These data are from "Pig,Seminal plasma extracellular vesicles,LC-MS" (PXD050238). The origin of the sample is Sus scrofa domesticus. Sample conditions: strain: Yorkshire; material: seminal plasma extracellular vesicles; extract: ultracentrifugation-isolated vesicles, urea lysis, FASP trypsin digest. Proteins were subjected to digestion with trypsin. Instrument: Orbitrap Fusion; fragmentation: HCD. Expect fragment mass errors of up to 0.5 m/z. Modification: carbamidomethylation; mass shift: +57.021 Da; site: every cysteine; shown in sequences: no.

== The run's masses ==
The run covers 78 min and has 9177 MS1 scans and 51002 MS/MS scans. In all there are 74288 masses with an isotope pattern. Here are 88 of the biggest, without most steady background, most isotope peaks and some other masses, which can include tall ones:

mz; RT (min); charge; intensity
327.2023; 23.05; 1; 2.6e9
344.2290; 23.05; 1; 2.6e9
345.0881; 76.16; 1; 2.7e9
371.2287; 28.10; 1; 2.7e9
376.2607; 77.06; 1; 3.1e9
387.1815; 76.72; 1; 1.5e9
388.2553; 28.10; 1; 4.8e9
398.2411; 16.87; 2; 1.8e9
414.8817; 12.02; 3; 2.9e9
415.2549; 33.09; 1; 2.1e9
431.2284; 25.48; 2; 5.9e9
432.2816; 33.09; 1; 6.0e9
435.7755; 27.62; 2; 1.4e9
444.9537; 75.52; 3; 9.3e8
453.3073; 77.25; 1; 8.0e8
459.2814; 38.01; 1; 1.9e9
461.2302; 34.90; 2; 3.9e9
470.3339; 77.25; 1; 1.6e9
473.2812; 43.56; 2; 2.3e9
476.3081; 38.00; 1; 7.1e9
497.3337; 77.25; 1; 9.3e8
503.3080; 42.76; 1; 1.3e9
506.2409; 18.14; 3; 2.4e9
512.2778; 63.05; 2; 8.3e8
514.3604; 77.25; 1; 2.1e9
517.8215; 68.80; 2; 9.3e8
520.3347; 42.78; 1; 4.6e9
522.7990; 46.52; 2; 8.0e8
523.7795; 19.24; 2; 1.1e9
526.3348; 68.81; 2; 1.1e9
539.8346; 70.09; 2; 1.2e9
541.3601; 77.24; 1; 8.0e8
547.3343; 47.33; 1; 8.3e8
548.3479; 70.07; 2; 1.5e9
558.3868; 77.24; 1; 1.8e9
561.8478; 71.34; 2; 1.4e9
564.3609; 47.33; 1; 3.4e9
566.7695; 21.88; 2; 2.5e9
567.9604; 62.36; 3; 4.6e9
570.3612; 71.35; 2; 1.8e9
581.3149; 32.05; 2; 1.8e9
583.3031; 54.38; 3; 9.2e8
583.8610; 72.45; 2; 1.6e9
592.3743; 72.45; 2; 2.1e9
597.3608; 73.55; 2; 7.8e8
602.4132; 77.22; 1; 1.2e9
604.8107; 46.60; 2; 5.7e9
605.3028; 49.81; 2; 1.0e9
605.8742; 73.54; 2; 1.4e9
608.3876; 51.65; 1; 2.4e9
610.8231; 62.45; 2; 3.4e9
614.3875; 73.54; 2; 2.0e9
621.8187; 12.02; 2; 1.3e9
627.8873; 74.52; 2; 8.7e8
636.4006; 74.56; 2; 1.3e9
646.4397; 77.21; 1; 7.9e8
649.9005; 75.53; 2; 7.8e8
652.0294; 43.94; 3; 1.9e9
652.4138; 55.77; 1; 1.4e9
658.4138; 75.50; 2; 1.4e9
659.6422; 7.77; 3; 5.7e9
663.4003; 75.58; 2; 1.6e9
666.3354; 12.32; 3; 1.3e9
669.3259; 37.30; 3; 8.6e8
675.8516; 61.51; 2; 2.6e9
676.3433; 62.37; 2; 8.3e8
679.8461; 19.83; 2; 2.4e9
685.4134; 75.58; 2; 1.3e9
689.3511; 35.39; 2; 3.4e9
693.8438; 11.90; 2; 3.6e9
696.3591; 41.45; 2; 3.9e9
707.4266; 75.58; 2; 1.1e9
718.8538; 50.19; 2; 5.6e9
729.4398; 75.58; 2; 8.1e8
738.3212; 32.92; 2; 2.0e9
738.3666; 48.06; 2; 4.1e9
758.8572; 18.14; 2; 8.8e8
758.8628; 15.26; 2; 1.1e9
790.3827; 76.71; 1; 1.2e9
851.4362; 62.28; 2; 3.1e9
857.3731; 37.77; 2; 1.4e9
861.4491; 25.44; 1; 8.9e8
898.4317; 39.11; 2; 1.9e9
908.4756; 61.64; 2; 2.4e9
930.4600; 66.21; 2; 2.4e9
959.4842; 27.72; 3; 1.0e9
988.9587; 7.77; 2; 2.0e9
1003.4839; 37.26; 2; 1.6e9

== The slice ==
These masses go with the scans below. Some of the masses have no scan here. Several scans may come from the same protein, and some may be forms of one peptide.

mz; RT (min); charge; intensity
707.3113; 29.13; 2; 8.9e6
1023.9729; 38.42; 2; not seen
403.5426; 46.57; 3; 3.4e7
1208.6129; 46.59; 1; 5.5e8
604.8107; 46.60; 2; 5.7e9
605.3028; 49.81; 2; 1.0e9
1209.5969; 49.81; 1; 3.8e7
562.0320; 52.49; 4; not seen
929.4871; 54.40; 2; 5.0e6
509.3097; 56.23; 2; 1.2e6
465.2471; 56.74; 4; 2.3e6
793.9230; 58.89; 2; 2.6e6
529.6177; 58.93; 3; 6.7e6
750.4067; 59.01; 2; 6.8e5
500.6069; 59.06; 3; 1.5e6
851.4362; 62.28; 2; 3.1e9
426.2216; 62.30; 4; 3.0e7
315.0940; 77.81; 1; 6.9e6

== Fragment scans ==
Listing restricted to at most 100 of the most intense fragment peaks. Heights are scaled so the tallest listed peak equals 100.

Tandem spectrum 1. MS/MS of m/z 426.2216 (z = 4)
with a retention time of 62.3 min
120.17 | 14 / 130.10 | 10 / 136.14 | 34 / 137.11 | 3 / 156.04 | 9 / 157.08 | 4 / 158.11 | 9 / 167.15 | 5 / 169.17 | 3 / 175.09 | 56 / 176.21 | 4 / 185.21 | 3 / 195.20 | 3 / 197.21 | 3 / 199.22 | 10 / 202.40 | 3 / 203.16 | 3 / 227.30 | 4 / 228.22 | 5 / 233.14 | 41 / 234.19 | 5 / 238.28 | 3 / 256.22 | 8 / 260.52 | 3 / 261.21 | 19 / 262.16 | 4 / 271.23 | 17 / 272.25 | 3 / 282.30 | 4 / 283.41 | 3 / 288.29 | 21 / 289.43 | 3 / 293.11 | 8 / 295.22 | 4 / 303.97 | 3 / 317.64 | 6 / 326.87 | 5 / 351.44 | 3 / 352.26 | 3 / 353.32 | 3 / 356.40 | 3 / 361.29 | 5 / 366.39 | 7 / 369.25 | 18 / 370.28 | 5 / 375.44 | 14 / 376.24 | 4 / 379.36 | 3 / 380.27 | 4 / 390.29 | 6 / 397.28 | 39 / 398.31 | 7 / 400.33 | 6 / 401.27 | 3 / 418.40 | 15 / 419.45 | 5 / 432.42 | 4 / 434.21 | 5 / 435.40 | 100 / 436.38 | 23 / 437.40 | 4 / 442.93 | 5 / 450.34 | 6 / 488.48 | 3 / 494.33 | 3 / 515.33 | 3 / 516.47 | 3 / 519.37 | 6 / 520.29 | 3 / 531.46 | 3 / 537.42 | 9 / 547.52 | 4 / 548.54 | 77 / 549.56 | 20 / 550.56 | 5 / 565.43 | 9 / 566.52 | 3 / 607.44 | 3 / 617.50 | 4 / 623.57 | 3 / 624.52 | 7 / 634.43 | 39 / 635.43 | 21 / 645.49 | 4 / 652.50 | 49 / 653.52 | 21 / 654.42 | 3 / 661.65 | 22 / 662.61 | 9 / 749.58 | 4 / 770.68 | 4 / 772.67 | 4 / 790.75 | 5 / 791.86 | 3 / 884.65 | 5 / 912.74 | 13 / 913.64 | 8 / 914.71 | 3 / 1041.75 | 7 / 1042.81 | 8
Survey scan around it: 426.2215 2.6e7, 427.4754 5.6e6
Labelled peaks:
288.29: y2 +LR
435.40: y3 +F
548.54: y4 +I
661.65: y5 +I
790.75: y6 +E
397.28: b4
199.22: b4²⁺
494.33: b5 +P
565.43: b6 +A
652.50: b7 +S
749.58: b8 +P
375.44: b8²⁺
912.74: b9 +Y
634.43: b12²⁺ +EII
158.11: y1-NH3
271.23: y2-NH3
418.40: y3-NH3
185.21: b2-H2O
369.25: a4
537.42: a6
175.09: y1 or a2
120.17: Imm-F
136.14: Imm-Y
398.31: b4 13C
419.45: y3-NH3 13C
436.38: y3 13C
549.56: y4 13C
566.52: b6 13C
662.61: y5 13C
791.86: y6 13C
913.64: b9 13C
Best hit: DSGHPASPYEIIFLR
Chance of being right: 0.99

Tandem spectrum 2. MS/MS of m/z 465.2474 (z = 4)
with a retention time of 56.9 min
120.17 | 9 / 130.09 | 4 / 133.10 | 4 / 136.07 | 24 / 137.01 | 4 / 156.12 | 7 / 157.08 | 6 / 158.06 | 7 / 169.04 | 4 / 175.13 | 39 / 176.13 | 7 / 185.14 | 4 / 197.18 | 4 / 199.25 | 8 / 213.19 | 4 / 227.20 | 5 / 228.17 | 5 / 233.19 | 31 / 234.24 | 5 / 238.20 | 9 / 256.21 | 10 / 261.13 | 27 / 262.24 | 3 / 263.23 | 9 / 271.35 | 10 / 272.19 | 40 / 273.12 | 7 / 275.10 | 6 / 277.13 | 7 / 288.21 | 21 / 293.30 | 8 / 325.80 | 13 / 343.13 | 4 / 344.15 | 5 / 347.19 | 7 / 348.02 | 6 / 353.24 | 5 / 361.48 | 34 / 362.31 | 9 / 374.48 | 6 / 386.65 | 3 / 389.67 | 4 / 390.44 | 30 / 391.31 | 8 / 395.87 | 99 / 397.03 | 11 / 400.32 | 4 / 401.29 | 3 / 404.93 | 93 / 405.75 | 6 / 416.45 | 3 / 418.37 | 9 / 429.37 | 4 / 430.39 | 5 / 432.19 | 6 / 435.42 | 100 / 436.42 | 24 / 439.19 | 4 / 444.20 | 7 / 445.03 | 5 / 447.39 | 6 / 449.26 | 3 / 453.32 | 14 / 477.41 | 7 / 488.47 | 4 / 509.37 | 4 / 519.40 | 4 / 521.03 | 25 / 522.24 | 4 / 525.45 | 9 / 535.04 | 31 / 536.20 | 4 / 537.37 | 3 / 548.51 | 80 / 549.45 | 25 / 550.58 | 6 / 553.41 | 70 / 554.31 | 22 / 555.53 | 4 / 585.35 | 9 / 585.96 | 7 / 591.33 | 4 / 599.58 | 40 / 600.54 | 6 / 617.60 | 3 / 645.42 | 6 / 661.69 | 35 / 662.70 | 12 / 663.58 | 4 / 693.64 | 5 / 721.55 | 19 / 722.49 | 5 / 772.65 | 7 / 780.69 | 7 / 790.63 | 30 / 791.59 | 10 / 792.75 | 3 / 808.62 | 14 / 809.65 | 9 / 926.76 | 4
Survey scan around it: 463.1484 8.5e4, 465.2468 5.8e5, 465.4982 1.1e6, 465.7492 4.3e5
Compared with scan 1, the neutral mass is about 156.10 Da heavier. The peaks in common include scan 1's y2, y3, y4, y5 and y6. Moved by the same mass, divided by the ion's charge: scan 1's b4 to 553.41 (b5 here), b6 to 721.55 (b7 here), b7 to 808.62 (b8 here), b8²⁺ to 453.32 (b9²⁺ here).
Labelled peaks:
175.13: y1 +R
288.21: y2 +L
435.42: y3 +F
548.51: y4 +I
661.69: y5 +I
790.63: y6 +E
272.19: b2 +RD
416.45: b4 +SG
553.41: b5 +H
325.80: b6²⁺ +P
721.55: b7 +A
361.48: b7²⁺
808.62: b8 +S
404.93: b8²⁺
453.32: b9²⁺ +P
535.04: b10²⁺ +Y
599.58: b11²⁺ +E
271.35: y2-NH3
418.37: y3-NH3
395.87: y6²⁺ or b8-H2O²⁺
120.17: Imm-F
136.07: Imm-Y
436.42: y3 13C
549.45: y4 13C
554.31: b5 13C
662.70: y5 13C
722.49: b7 13C
791.59: y6 13C
809.65: b8 13C
Best hit: RDSGHPASPYEIIFLR
Chance of being right: 0.99

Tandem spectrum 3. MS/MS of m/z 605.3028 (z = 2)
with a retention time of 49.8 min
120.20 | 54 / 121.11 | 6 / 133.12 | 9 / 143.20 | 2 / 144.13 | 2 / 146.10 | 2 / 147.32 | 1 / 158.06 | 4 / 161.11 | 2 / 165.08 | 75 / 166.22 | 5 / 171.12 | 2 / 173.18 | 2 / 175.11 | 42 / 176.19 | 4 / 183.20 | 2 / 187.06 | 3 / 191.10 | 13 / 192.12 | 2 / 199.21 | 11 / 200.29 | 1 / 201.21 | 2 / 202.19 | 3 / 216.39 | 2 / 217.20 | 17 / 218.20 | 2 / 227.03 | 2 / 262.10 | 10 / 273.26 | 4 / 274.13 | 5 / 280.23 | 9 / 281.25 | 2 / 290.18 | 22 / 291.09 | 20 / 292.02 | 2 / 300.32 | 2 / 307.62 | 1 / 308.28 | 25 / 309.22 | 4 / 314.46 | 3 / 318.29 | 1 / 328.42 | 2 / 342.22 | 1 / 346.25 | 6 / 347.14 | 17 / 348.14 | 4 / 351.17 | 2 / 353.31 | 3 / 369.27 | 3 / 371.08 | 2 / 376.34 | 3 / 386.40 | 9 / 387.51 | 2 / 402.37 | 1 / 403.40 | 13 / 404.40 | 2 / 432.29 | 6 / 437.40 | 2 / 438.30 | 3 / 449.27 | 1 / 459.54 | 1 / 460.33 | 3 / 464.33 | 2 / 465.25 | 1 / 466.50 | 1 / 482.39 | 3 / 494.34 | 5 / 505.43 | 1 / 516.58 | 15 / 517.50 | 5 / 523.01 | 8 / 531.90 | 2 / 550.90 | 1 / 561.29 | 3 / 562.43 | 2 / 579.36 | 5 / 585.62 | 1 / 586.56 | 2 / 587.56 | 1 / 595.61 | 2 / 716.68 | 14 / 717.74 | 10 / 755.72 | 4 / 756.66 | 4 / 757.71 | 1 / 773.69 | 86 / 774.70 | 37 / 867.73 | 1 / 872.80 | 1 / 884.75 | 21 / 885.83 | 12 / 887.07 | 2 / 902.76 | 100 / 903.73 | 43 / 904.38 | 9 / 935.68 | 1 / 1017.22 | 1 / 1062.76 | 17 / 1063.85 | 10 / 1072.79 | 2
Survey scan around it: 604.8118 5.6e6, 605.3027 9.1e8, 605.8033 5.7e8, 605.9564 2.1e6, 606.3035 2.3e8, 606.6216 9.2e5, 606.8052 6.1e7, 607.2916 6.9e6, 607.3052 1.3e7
Labelled peaks:
403.40: y3 +LN(deam)R
516.58: y4 +I
716.68: y6 +LS
773.69: y7 +G
902.76: y8 +E
1062.76: y9 +C
308.28: b2 +FC
437.40: b3 +E
494.34: b4 +G
273.26: y2-NH3
386.40: y3-NH3
586.56: y5-NH3
755.72: y7-H2O
756.66: y7-NH3
884.75: y8-H2O
523.01: y9-H2O²⁺
280.23: a2
290.18: b2-H2O or y2
404.40: y3 13C
517.50: y4 13C
757.71: y7-NH3 13C
774.70: y7 13C
885.83: y8-H2O 13C
903.73: y8 13C
1063.85: y9 13C
Best hit: FCEGLSILN(deam)R
Chance of being right: 0.99

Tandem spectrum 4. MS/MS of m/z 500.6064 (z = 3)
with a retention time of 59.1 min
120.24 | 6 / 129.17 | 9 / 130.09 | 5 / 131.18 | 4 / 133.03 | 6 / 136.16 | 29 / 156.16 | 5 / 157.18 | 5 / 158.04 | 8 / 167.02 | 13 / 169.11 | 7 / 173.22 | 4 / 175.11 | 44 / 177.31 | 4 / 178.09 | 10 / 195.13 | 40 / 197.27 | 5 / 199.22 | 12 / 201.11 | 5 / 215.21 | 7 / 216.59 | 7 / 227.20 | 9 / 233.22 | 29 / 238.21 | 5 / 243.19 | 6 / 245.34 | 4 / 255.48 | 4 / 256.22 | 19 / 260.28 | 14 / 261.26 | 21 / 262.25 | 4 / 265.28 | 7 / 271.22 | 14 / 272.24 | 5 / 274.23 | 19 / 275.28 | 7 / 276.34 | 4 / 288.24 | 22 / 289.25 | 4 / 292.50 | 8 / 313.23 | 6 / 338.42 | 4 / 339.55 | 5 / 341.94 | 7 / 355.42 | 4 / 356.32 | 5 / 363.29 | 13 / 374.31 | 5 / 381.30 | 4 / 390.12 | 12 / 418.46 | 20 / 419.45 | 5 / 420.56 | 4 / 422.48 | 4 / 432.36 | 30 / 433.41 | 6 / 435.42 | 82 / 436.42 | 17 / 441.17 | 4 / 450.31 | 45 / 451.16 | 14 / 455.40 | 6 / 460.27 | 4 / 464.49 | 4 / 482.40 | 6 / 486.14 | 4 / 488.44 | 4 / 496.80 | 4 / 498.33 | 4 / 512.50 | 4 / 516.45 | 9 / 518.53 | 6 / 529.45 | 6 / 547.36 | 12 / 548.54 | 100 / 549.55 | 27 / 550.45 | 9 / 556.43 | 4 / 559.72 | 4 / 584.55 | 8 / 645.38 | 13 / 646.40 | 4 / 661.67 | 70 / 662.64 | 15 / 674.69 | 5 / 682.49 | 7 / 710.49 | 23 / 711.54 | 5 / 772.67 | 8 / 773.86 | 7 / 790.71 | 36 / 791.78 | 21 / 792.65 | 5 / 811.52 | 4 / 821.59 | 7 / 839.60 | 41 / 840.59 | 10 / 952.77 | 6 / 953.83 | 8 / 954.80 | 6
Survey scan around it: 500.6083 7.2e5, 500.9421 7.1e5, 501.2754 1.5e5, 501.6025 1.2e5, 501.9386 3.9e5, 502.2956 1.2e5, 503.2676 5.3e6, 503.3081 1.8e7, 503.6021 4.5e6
Against scan 1, the neutral mass is about 202.06 Da lighter. Recurring here: scan 1's y2, y3, y4, y5 and y6. Shifted by that mass: that scan's b4 to 195.13 (b2 here), b6 to 363.29 (b4 here), b7 to 450.31 (b5 here), b8 to 547.36 (b6 here), b9 to 710.49 (b7 here).
Labelled peaks:
175.11: y1 +R
288.24: y2 +L
435.42: y3 +F
548.54: y4 +I
661.67: y5 +I
790.71: y6 +E
953.83: y7 +Y
195.13: b2 +GH
363.29: b4 +PA
450.31: b5 +S
547.36: b6 +P
710.49: b7 +Y
839.60: b8 +E
271.22: y2-NH3
418.46: y3-NH3
432.36: b5-H2O
274.23: b6²⁺ or b3-H2O
120.24: Imm-F
136.16: Imm-Y
419.45: y3-NH3 13C
433.41: b5-H2O 13C
436.42: y3 13C
451.16: b5 13C
549.55: y4 13C
662.64: y5 13C
711.54: b7 13C
791.78: y6 13C
840.59: b8 13C
954.80: y7 13C
Best hit: GHPASPYEIIFLR
Chance of being right: 0.99

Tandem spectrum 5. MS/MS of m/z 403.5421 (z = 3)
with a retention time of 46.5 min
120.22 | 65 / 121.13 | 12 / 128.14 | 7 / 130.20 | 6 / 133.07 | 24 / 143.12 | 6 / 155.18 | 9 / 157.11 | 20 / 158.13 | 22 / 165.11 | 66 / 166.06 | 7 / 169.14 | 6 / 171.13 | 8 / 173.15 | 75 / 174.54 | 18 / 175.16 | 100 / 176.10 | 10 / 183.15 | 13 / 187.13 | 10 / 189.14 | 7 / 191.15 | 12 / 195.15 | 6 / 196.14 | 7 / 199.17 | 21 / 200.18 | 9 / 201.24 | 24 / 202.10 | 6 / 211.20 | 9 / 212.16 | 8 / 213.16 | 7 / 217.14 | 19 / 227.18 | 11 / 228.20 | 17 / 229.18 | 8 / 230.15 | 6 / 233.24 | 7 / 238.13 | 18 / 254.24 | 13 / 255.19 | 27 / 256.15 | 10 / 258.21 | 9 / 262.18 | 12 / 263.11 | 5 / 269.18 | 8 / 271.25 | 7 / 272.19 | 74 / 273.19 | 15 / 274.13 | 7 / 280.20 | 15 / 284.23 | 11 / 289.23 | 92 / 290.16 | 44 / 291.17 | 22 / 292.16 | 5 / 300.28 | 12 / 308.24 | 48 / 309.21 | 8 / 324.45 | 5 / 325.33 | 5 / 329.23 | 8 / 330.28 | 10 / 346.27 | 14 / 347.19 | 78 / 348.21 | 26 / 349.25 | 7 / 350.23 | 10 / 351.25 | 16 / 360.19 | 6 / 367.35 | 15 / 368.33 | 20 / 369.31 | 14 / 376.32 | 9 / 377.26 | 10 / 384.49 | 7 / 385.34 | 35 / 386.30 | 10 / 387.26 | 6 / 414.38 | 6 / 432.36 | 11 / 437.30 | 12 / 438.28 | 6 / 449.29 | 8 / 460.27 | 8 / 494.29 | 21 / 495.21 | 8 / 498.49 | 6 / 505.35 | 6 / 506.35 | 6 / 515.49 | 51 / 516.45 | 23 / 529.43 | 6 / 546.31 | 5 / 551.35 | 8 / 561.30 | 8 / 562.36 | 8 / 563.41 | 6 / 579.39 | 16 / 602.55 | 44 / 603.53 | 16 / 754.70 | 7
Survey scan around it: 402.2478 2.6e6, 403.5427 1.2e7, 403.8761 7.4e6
Relative to scan 3, this peptide measures about 0.99 Da lighter. Recurring here: scan 3's b2, b3 and b4.
Labelled peaks:
175.16: y1 +R
289.23: y2 +N
515.49: y4 +IL
602.55: y5 +S
308.24: b2 +FC
437.30: b3 +E
494.29: b4 +G
271.25: y2-H2O
385.34: y3-NH3
280.20: a2
120.22: Imm-F
386.30: y3-NH3 13C
495.21: b4 13C
516.45: y4 13C
603.53: y5 13C
Best hit: FCEGLSILNR
Chance of being right: 0.99

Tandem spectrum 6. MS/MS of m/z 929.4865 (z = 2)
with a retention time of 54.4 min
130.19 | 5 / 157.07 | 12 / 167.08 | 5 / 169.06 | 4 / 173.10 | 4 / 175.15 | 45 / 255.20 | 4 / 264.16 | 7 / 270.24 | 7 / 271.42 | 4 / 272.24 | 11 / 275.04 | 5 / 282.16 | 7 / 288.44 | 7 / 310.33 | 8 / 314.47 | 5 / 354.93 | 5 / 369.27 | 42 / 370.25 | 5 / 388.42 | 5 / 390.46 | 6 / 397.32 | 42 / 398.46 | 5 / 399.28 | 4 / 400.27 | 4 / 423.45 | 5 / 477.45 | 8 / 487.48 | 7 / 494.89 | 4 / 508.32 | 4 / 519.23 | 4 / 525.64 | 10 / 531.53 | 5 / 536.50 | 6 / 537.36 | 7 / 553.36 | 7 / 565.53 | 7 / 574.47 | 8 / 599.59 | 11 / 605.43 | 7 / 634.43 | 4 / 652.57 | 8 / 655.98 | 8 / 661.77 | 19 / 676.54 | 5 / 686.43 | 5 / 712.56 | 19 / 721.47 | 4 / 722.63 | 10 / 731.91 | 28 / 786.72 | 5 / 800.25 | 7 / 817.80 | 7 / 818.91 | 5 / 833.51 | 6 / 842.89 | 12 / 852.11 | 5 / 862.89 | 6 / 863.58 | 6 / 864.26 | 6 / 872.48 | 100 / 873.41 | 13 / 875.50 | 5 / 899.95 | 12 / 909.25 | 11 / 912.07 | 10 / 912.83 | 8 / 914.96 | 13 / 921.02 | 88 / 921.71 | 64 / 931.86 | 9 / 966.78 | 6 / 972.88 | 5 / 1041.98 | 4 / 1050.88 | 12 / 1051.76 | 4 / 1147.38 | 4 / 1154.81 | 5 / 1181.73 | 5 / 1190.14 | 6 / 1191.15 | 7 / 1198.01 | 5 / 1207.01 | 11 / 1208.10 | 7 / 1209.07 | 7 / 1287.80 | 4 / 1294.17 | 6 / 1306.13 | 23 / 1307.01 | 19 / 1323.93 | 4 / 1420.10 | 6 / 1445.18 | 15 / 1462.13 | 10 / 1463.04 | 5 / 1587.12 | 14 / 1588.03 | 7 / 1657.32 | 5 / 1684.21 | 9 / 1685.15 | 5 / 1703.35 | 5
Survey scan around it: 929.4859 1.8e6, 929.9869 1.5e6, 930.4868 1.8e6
The same neutral mass as scan 2, at another charge, but 2 min earlier. Recurring here: scan 2's b2, b5, b7, b11²⁺, y1, y2 and y5.
Labelled peaks:
175.15: y1 +R
288.44: y2 +L
661.77: y5 +IIF
1050.88: y8 +PYE
1306.13: y11 +PAS
1587.12: y14 +SGH
272.24: b2 +RD
553.36: b5 +SGH
721.47: b7 +PA
599.59: b11²⁺
655.98: b12²⁺ +I
712.56: b13²⁺ +I
1684.21: b15 +FL
531.53: y4-NH3
536.50: b5-NH3
388.42: a4
525.64: a5
842.89: b15²⁺ or y15-H2O²⁺
1307.01: y11 13C
1588.03: y14 13C
Best hit: RDSGHPASPYEIIFLR
Chance of being right: 0.99

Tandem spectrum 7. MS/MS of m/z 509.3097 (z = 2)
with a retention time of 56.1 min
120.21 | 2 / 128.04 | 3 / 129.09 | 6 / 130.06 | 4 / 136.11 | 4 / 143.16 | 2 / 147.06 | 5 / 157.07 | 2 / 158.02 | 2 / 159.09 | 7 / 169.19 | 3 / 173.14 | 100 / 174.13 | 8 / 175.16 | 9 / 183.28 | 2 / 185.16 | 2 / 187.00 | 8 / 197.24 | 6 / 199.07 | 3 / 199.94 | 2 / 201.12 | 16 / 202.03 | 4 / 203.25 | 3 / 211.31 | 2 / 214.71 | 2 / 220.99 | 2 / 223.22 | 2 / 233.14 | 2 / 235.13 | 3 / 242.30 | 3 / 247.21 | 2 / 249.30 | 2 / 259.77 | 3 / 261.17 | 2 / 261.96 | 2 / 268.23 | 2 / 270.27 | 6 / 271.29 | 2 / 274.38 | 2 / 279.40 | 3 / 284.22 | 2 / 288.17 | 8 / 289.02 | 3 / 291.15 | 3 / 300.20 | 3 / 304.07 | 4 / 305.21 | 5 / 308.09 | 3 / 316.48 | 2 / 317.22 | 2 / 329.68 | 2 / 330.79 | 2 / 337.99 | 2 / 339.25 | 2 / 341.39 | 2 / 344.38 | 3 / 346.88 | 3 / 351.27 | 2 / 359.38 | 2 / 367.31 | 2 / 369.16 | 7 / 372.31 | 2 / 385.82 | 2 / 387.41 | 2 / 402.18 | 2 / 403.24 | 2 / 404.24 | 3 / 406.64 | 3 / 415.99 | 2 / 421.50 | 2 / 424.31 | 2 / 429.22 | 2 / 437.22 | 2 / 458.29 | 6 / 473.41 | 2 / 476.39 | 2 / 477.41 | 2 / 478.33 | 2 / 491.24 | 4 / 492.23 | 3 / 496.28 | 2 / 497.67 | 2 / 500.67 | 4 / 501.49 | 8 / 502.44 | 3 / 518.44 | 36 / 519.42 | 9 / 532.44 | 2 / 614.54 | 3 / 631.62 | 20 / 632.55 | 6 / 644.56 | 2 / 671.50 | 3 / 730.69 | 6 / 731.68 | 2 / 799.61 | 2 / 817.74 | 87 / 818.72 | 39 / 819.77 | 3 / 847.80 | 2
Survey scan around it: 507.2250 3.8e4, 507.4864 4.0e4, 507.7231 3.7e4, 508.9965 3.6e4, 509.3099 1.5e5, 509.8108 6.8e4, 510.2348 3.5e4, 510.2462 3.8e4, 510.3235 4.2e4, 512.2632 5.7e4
Labelled peaks:
175.16: y1 +R
421.50: y3 +VF
518.44: y4 +P
631.62: y5 +L
730.69: y6 +V
817.74: y7 +S
201.12: b2 +TV
288.17: b3 +S
387.41: b4 +V
614.54: y5-NH3
799.61: y7-H2O
183.28: b2-H2O
270.27: b3-H2O
173.14: a2
120.21: Imm-F
519.42: y4 13C
632.55: y5 13C
731.68: y6 13C
818.72: y7 13C
Best hit: TVSVLPVFR
Chance of being right: 0.99

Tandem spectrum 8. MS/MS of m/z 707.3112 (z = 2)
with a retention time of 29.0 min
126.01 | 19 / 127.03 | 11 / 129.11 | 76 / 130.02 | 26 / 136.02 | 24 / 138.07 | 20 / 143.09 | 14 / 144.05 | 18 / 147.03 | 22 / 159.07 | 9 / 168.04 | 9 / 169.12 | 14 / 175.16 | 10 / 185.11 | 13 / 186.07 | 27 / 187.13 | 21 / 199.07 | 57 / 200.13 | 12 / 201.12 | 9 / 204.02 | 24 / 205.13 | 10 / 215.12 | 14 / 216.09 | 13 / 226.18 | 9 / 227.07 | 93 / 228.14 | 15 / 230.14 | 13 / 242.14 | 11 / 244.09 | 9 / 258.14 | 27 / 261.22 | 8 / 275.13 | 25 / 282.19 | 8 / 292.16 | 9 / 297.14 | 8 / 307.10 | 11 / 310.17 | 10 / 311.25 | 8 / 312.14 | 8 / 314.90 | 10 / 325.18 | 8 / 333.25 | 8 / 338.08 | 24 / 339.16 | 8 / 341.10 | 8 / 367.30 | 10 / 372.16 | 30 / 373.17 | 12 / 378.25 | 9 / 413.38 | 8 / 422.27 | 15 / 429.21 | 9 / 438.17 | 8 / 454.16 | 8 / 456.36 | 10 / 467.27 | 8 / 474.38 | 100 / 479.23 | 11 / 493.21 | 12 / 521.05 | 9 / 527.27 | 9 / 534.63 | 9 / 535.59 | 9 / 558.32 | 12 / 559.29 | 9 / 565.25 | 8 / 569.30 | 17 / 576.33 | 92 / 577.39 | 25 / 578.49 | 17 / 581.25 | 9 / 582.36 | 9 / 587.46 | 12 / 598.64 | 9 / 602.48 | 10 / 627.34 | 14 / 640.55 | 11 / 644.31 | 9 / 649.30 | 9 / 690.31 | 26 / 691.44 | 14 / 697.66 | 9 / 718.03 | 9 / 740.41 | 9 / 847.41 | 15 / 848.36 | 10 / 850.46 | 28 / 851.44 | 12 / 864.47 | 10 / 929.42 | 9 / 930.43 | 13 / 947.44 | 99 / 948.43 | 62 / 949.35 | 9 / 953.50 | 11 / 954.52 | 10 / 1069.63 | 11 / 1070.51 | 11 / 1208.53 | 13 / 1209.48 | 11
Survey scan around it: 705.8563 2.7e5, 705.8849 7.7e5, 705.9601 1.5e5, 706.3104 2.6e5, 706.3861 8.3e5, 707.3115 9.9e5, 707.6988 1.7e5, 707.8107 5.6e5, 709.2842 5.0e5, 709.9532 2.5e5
Labelled peaks: nothing assigned
Best hit: unidentified

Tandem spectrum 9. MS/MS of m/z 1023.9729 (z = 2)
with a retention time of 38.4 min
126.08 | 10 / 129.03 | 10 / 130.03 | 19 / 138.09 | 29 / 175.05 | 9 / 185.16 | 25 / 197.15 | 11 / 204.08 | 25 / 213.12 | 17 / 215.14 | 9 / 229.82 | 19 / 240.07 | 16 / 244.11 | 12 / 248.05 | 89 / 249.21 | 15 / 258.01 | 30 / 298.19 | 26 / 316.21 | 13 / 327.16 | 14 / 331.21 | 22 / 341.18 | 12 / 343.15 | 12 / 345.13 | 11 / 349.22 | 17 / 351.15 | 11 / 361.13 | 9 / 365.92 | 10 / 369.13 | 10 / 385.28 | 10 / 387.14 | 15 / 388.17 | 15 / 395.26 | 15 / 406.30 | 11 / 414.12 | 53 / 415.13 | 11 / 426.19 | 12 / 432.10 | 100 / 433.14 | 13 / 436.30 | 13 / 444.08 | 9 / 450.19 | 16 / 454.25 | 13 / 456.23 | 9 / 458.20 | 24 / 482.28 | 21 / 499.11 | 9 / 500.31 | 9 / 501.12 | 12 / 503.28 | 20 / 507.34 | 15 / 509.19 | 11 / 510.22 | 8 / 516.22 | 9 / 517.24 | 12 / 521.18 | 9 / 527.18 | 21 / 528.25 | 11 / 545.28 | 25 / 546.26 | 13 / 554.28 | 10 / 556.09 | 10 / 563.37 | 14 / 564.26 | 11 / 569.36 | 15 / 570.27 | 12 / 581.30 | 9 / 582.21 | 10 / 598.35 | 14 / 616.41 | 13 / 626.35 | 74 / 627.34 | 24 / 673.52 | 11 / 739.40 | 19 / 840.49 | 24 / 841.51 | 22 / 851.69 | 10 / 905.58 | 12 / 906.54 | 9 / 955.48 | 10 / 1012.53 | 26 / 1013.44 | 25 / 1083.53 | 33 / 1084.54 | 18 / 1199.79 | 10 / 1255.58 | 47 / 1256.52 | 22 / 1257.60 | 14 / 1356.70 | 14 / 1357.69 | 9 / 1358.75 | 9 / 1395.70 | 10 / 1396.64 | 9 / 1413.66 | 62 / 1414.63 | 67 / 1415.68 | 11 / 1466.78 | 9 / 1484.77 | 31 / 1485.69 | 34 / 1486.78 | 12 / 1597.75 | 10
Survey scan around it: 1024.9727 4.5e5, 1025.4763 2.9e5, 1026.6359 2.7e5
Labelled peaks:
395.26: y3 +FTK
482.28: y4 +S
569.36: y5 +S
626.35: y6 +G
739.40: y7 +I
840.49: y8 +T
955.48: y9 +D
1012.53: y10 +G
1083.53: y11 +A
1255.58: y13 +GD
1356.70: y14 +T
1413.66: y15 +G
1484.77: y16 +A
1597.75: y17 +L
248.05: b2 +SC
349.22: b3 +T
450.19: b4 +T
563.37: b5 +L
1395.70: y15-H2O
331.21: b3-H2O
432.10: b4-H2O
545.28: b5-H2O
433.14: b4-H2O 13C
627.34: y6 13C
1084.54: y11 13C
1256.52: y13 13C
1357.69: y14 13C
1414.63: y15 13C
1485.69: y16 13C
Best hit: SCTTLAGTGDAGDTIGSSFTK
Chance of being right: 0.99

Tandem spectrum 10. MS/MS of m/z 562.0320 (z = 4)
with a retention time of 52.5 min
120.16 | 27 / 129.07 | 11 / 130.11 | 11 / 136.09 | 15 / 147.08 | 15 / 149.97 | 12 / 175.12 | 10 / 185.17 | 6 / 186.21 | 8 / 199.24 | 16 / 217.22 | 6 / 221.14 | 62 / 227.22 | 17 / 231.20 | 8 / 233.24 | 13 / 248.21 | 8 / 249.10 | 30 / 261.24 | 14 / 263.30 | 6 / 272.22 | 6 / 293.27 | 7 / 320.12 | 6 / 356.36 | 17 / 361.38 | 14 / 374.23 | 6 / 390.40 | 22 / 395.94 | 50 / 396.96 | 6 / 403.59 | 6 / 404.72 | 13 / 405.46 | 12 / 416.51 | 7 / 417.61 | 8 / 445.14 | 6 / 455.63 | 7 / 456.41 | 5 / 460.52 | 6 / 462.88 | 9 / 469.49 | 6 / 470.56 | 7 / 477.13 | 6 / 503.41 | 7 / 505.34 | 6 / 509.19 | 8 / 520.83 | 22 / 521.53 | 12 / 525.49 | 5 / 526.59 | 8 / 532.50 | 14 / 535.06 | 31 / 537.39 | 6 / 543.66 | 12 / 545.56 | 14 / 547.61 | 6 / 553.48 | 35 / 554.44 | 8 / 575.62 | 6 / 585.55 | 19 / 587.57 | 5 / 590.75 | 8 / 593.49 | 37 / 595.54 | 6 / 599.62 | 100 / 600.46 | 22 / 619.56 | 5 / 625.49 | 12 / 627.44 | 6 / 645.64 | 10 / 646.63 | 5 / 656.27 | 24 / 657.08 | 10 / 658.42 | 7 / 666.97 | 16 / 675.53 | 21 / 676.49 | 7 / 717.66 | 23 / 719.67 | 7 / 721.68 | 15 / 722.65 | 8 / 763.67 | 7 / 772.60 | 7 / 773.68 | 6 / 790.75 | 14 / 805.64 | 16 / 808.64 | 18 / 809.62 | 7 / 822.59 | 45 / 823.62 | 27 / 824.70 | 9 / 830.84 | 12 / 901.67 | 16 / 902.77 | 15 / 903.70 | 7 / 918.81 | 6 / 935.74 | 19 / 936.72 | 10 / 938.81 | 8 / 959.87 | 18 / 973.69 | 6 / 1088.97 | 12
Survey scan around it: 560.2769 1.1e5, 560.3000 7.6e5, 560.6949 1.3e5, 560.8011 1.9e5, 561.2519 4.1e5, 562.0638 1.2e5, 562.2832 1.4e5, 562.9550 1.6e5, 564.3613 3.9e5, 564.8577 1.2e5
Compared with scan 2, the neutral mass is about 387.14 Da heavier. Shared peaks include scan 2's b4, b5, b7, b7²⁺, b8, b10²⁺ and b11²⁺. Moved by the same mass: that scan's y2 to 675.53 (y6 here), y3 to 822.59 (y7 here), y4 to 935.74 (y8 here).
Labelled peaks:
675.53: y6
822.59: y7 +F
935.74: y8 +I
719.67: y12²⁺
416.51: b4
553.48: b5 +H
721.68: b7 +PA
361.38: b7²⁺
808.64: b8 +S
535.06: b10²⁺ +PY
599.62: b11²⁺ +E
656.27: b12²⁺ +I
120.16: Imm-F
554.44: b5 13C
676.49: y6 13C
722.65: b7 13C
809.62: b8 13C
823.62: y7 13C
936.72: y8 13C
Best hit: RDSGHPASPYEIIFLRDSQG
Chance of being right: 0.90

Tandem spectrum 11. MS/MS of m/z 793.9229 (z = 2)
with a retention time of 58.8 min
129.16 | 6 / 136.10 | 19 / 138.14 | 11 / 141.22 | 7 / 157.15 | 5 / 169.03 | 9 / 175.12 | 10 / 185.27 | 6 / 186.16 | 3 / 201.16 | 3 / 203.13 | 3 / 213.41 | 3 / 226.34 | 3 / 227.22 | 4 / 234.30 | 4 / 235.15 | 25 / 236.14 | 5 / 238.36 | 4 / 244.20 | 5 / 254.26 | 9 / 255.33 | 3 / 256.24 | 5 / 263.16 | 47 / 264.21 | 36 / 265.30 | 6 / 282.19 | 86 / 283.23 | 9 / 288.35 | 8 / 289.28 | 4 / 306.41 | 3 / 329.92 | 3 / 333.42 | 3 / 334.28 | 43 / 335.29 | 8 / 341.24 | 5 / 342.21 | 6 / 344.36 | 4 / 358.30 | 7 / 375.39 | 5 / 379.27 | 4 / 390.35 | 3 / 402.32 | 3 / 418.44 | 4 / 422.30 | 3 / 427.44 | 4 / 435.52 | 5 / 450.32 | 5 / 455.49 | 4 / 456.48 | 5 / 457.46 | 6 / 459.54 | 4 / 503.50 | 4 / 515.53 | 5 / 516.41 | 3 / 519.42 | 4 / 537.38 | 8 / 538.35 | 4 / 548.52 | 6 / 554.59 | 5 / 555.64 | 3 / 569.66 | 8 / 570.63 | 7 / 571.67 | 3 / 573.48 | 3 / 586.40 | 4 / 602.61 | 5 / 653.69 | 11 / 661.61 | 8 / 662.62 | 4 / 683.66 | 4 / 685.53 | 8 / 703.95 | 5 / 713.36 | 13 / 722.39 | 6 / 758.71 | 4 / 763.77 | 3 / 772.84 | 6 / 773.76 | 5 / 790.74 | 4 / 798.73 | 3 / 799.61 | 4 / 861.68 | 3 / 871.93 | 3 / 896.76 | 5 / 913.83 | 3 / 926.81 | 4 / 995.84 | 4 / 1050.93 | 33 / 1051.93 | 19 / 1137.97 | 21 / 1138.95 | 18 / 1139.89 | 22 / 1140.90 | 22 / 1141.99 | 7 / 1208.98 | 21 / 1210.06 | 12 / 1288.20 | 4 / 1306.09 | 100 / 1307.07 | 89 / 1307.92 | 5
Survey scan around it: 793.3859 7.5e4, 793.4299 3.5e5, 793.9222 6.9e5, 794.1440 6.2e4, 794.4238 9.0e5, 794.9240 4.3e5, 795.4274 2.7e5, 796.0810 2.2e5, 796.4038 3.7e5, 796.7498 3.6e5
Relative to scan 4, the neutral mass is about 87.03 Da heavier. Shared peaks include that scan's y1, y2, y3, y4, y5 and y6. Moved by the same mass: that scan's b2 to 282.19 (b3 here), b5 to 537.38 (b6 here), b8 to 926.81 (b9 here).
Labelled peaks:
175.12: y1 +R
288.35: y2 +L
435.52: y3 +F
548.52: y4 +I
661.61: y5 +I
790.74: y6 +E
1050.93: y8 +PY
1137.97: y9 +S
1208.98: y10 +A
1306.09: y11 +P
653.69: y11²⁺
282.19: b3 +SGH
537.38: b6 +PAS
926.81: b9 +PYE
772.84: y6-H2O
713.36: y12-H2O²⁺
519.42: b6-H2O
254.26: a3
136.10: Imm-Y
538.35: b6 13C
662.62: y5 13C
1051.93: y8 13C
1138.95: y9 13C
1210.06: y10 13C
1307.07: y11 13C
Best hit: SGHPASPYEIIFLR
Chance of being right: 0.99

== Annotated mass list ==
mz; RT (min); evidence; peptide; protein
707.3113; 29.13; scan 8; no label; -
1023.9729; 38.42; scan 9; SCTTLAGTGDAGDTIGSSFTK; NHL repeat-containing protein 2 (A0A8D1FWK4)
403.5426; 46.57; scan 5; FCEGLSILNR; Major seminal plasma glycoprotein PSP-I (P35495)
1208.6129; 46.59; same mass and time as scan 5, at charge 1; FCEGLSILNR; Major seminal plasma glycoprotein PSP-I (P35495)
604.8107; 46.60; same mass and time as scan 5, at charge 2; FCEGLSILNR; Major seminal plasma glycoprotein PSP-I (P35495)
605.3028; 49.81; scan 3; FCEGLSILN(deam)R; Major seminal plasma glycoprotein PSP-I (P35495)
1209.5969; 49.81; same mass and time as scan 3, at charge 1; FCEGLSILN(deam)R; Major seminal plasma glycoprotein PSP-I (P35495)
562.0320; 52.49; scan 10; RDSGHPASPYEIIFLRDSQG; Major seminal plasma glycoprotein PSP-I (P35495)
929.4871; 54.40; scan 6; RDSGHPASPYEIIFLR; Major seminal plasma glycoprotein PSP-I (P35495)
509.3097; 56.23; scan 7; TVSVLPVFR; NHL repeat-containing protein 2 (A0A8D1FWK4)
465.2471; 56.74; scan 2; RDSGHPASPYEIIFLR; Major seminal plasma glycoprotein PSP-I (P35495)
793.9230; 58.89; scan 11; SGHPASPYEIIFLR; Major seminal plasma glycoprotein PSP-I (P35495)
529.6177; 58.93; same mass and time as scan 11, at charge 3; SGHPASPYEIIFLR; Major seminal plasma glycoprotein PSP-I (P35495)
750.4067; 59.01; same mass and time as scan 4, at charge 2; GHPASPYEIIFLR; Major seminal plasma glycoprotein PSP-I (P35495)
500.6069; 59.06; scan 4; GHPASPYEIIFLR; Major seminal plasma glycoprotein PSP-I (P35495)
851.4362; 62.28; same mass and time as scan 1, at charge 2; DSGHPASPYEIIFLR; Major seminal plasma glycoprotein PSP-I (P35495)
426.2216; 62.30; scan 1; DSGHPASPYEIIFLR; Major seminal plasma glycoprotein PSP-I (P35495)
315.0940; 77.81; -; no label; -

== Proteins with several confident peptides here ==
- Scans 1, 2, 3, 4, 5, 6, 10 and 11: 6 peptides of Major seminal plasma glycoprotein PSP-I (P35495). These scans cover residues 94-103 and 114-133 of its 133 residues.
- Scans 7 and 9: 2 peptides of NHL repeat-containing protein 2 (A0A8D1FWK4). These scans cover residues 508-528 and 565-573 of its 725 residues.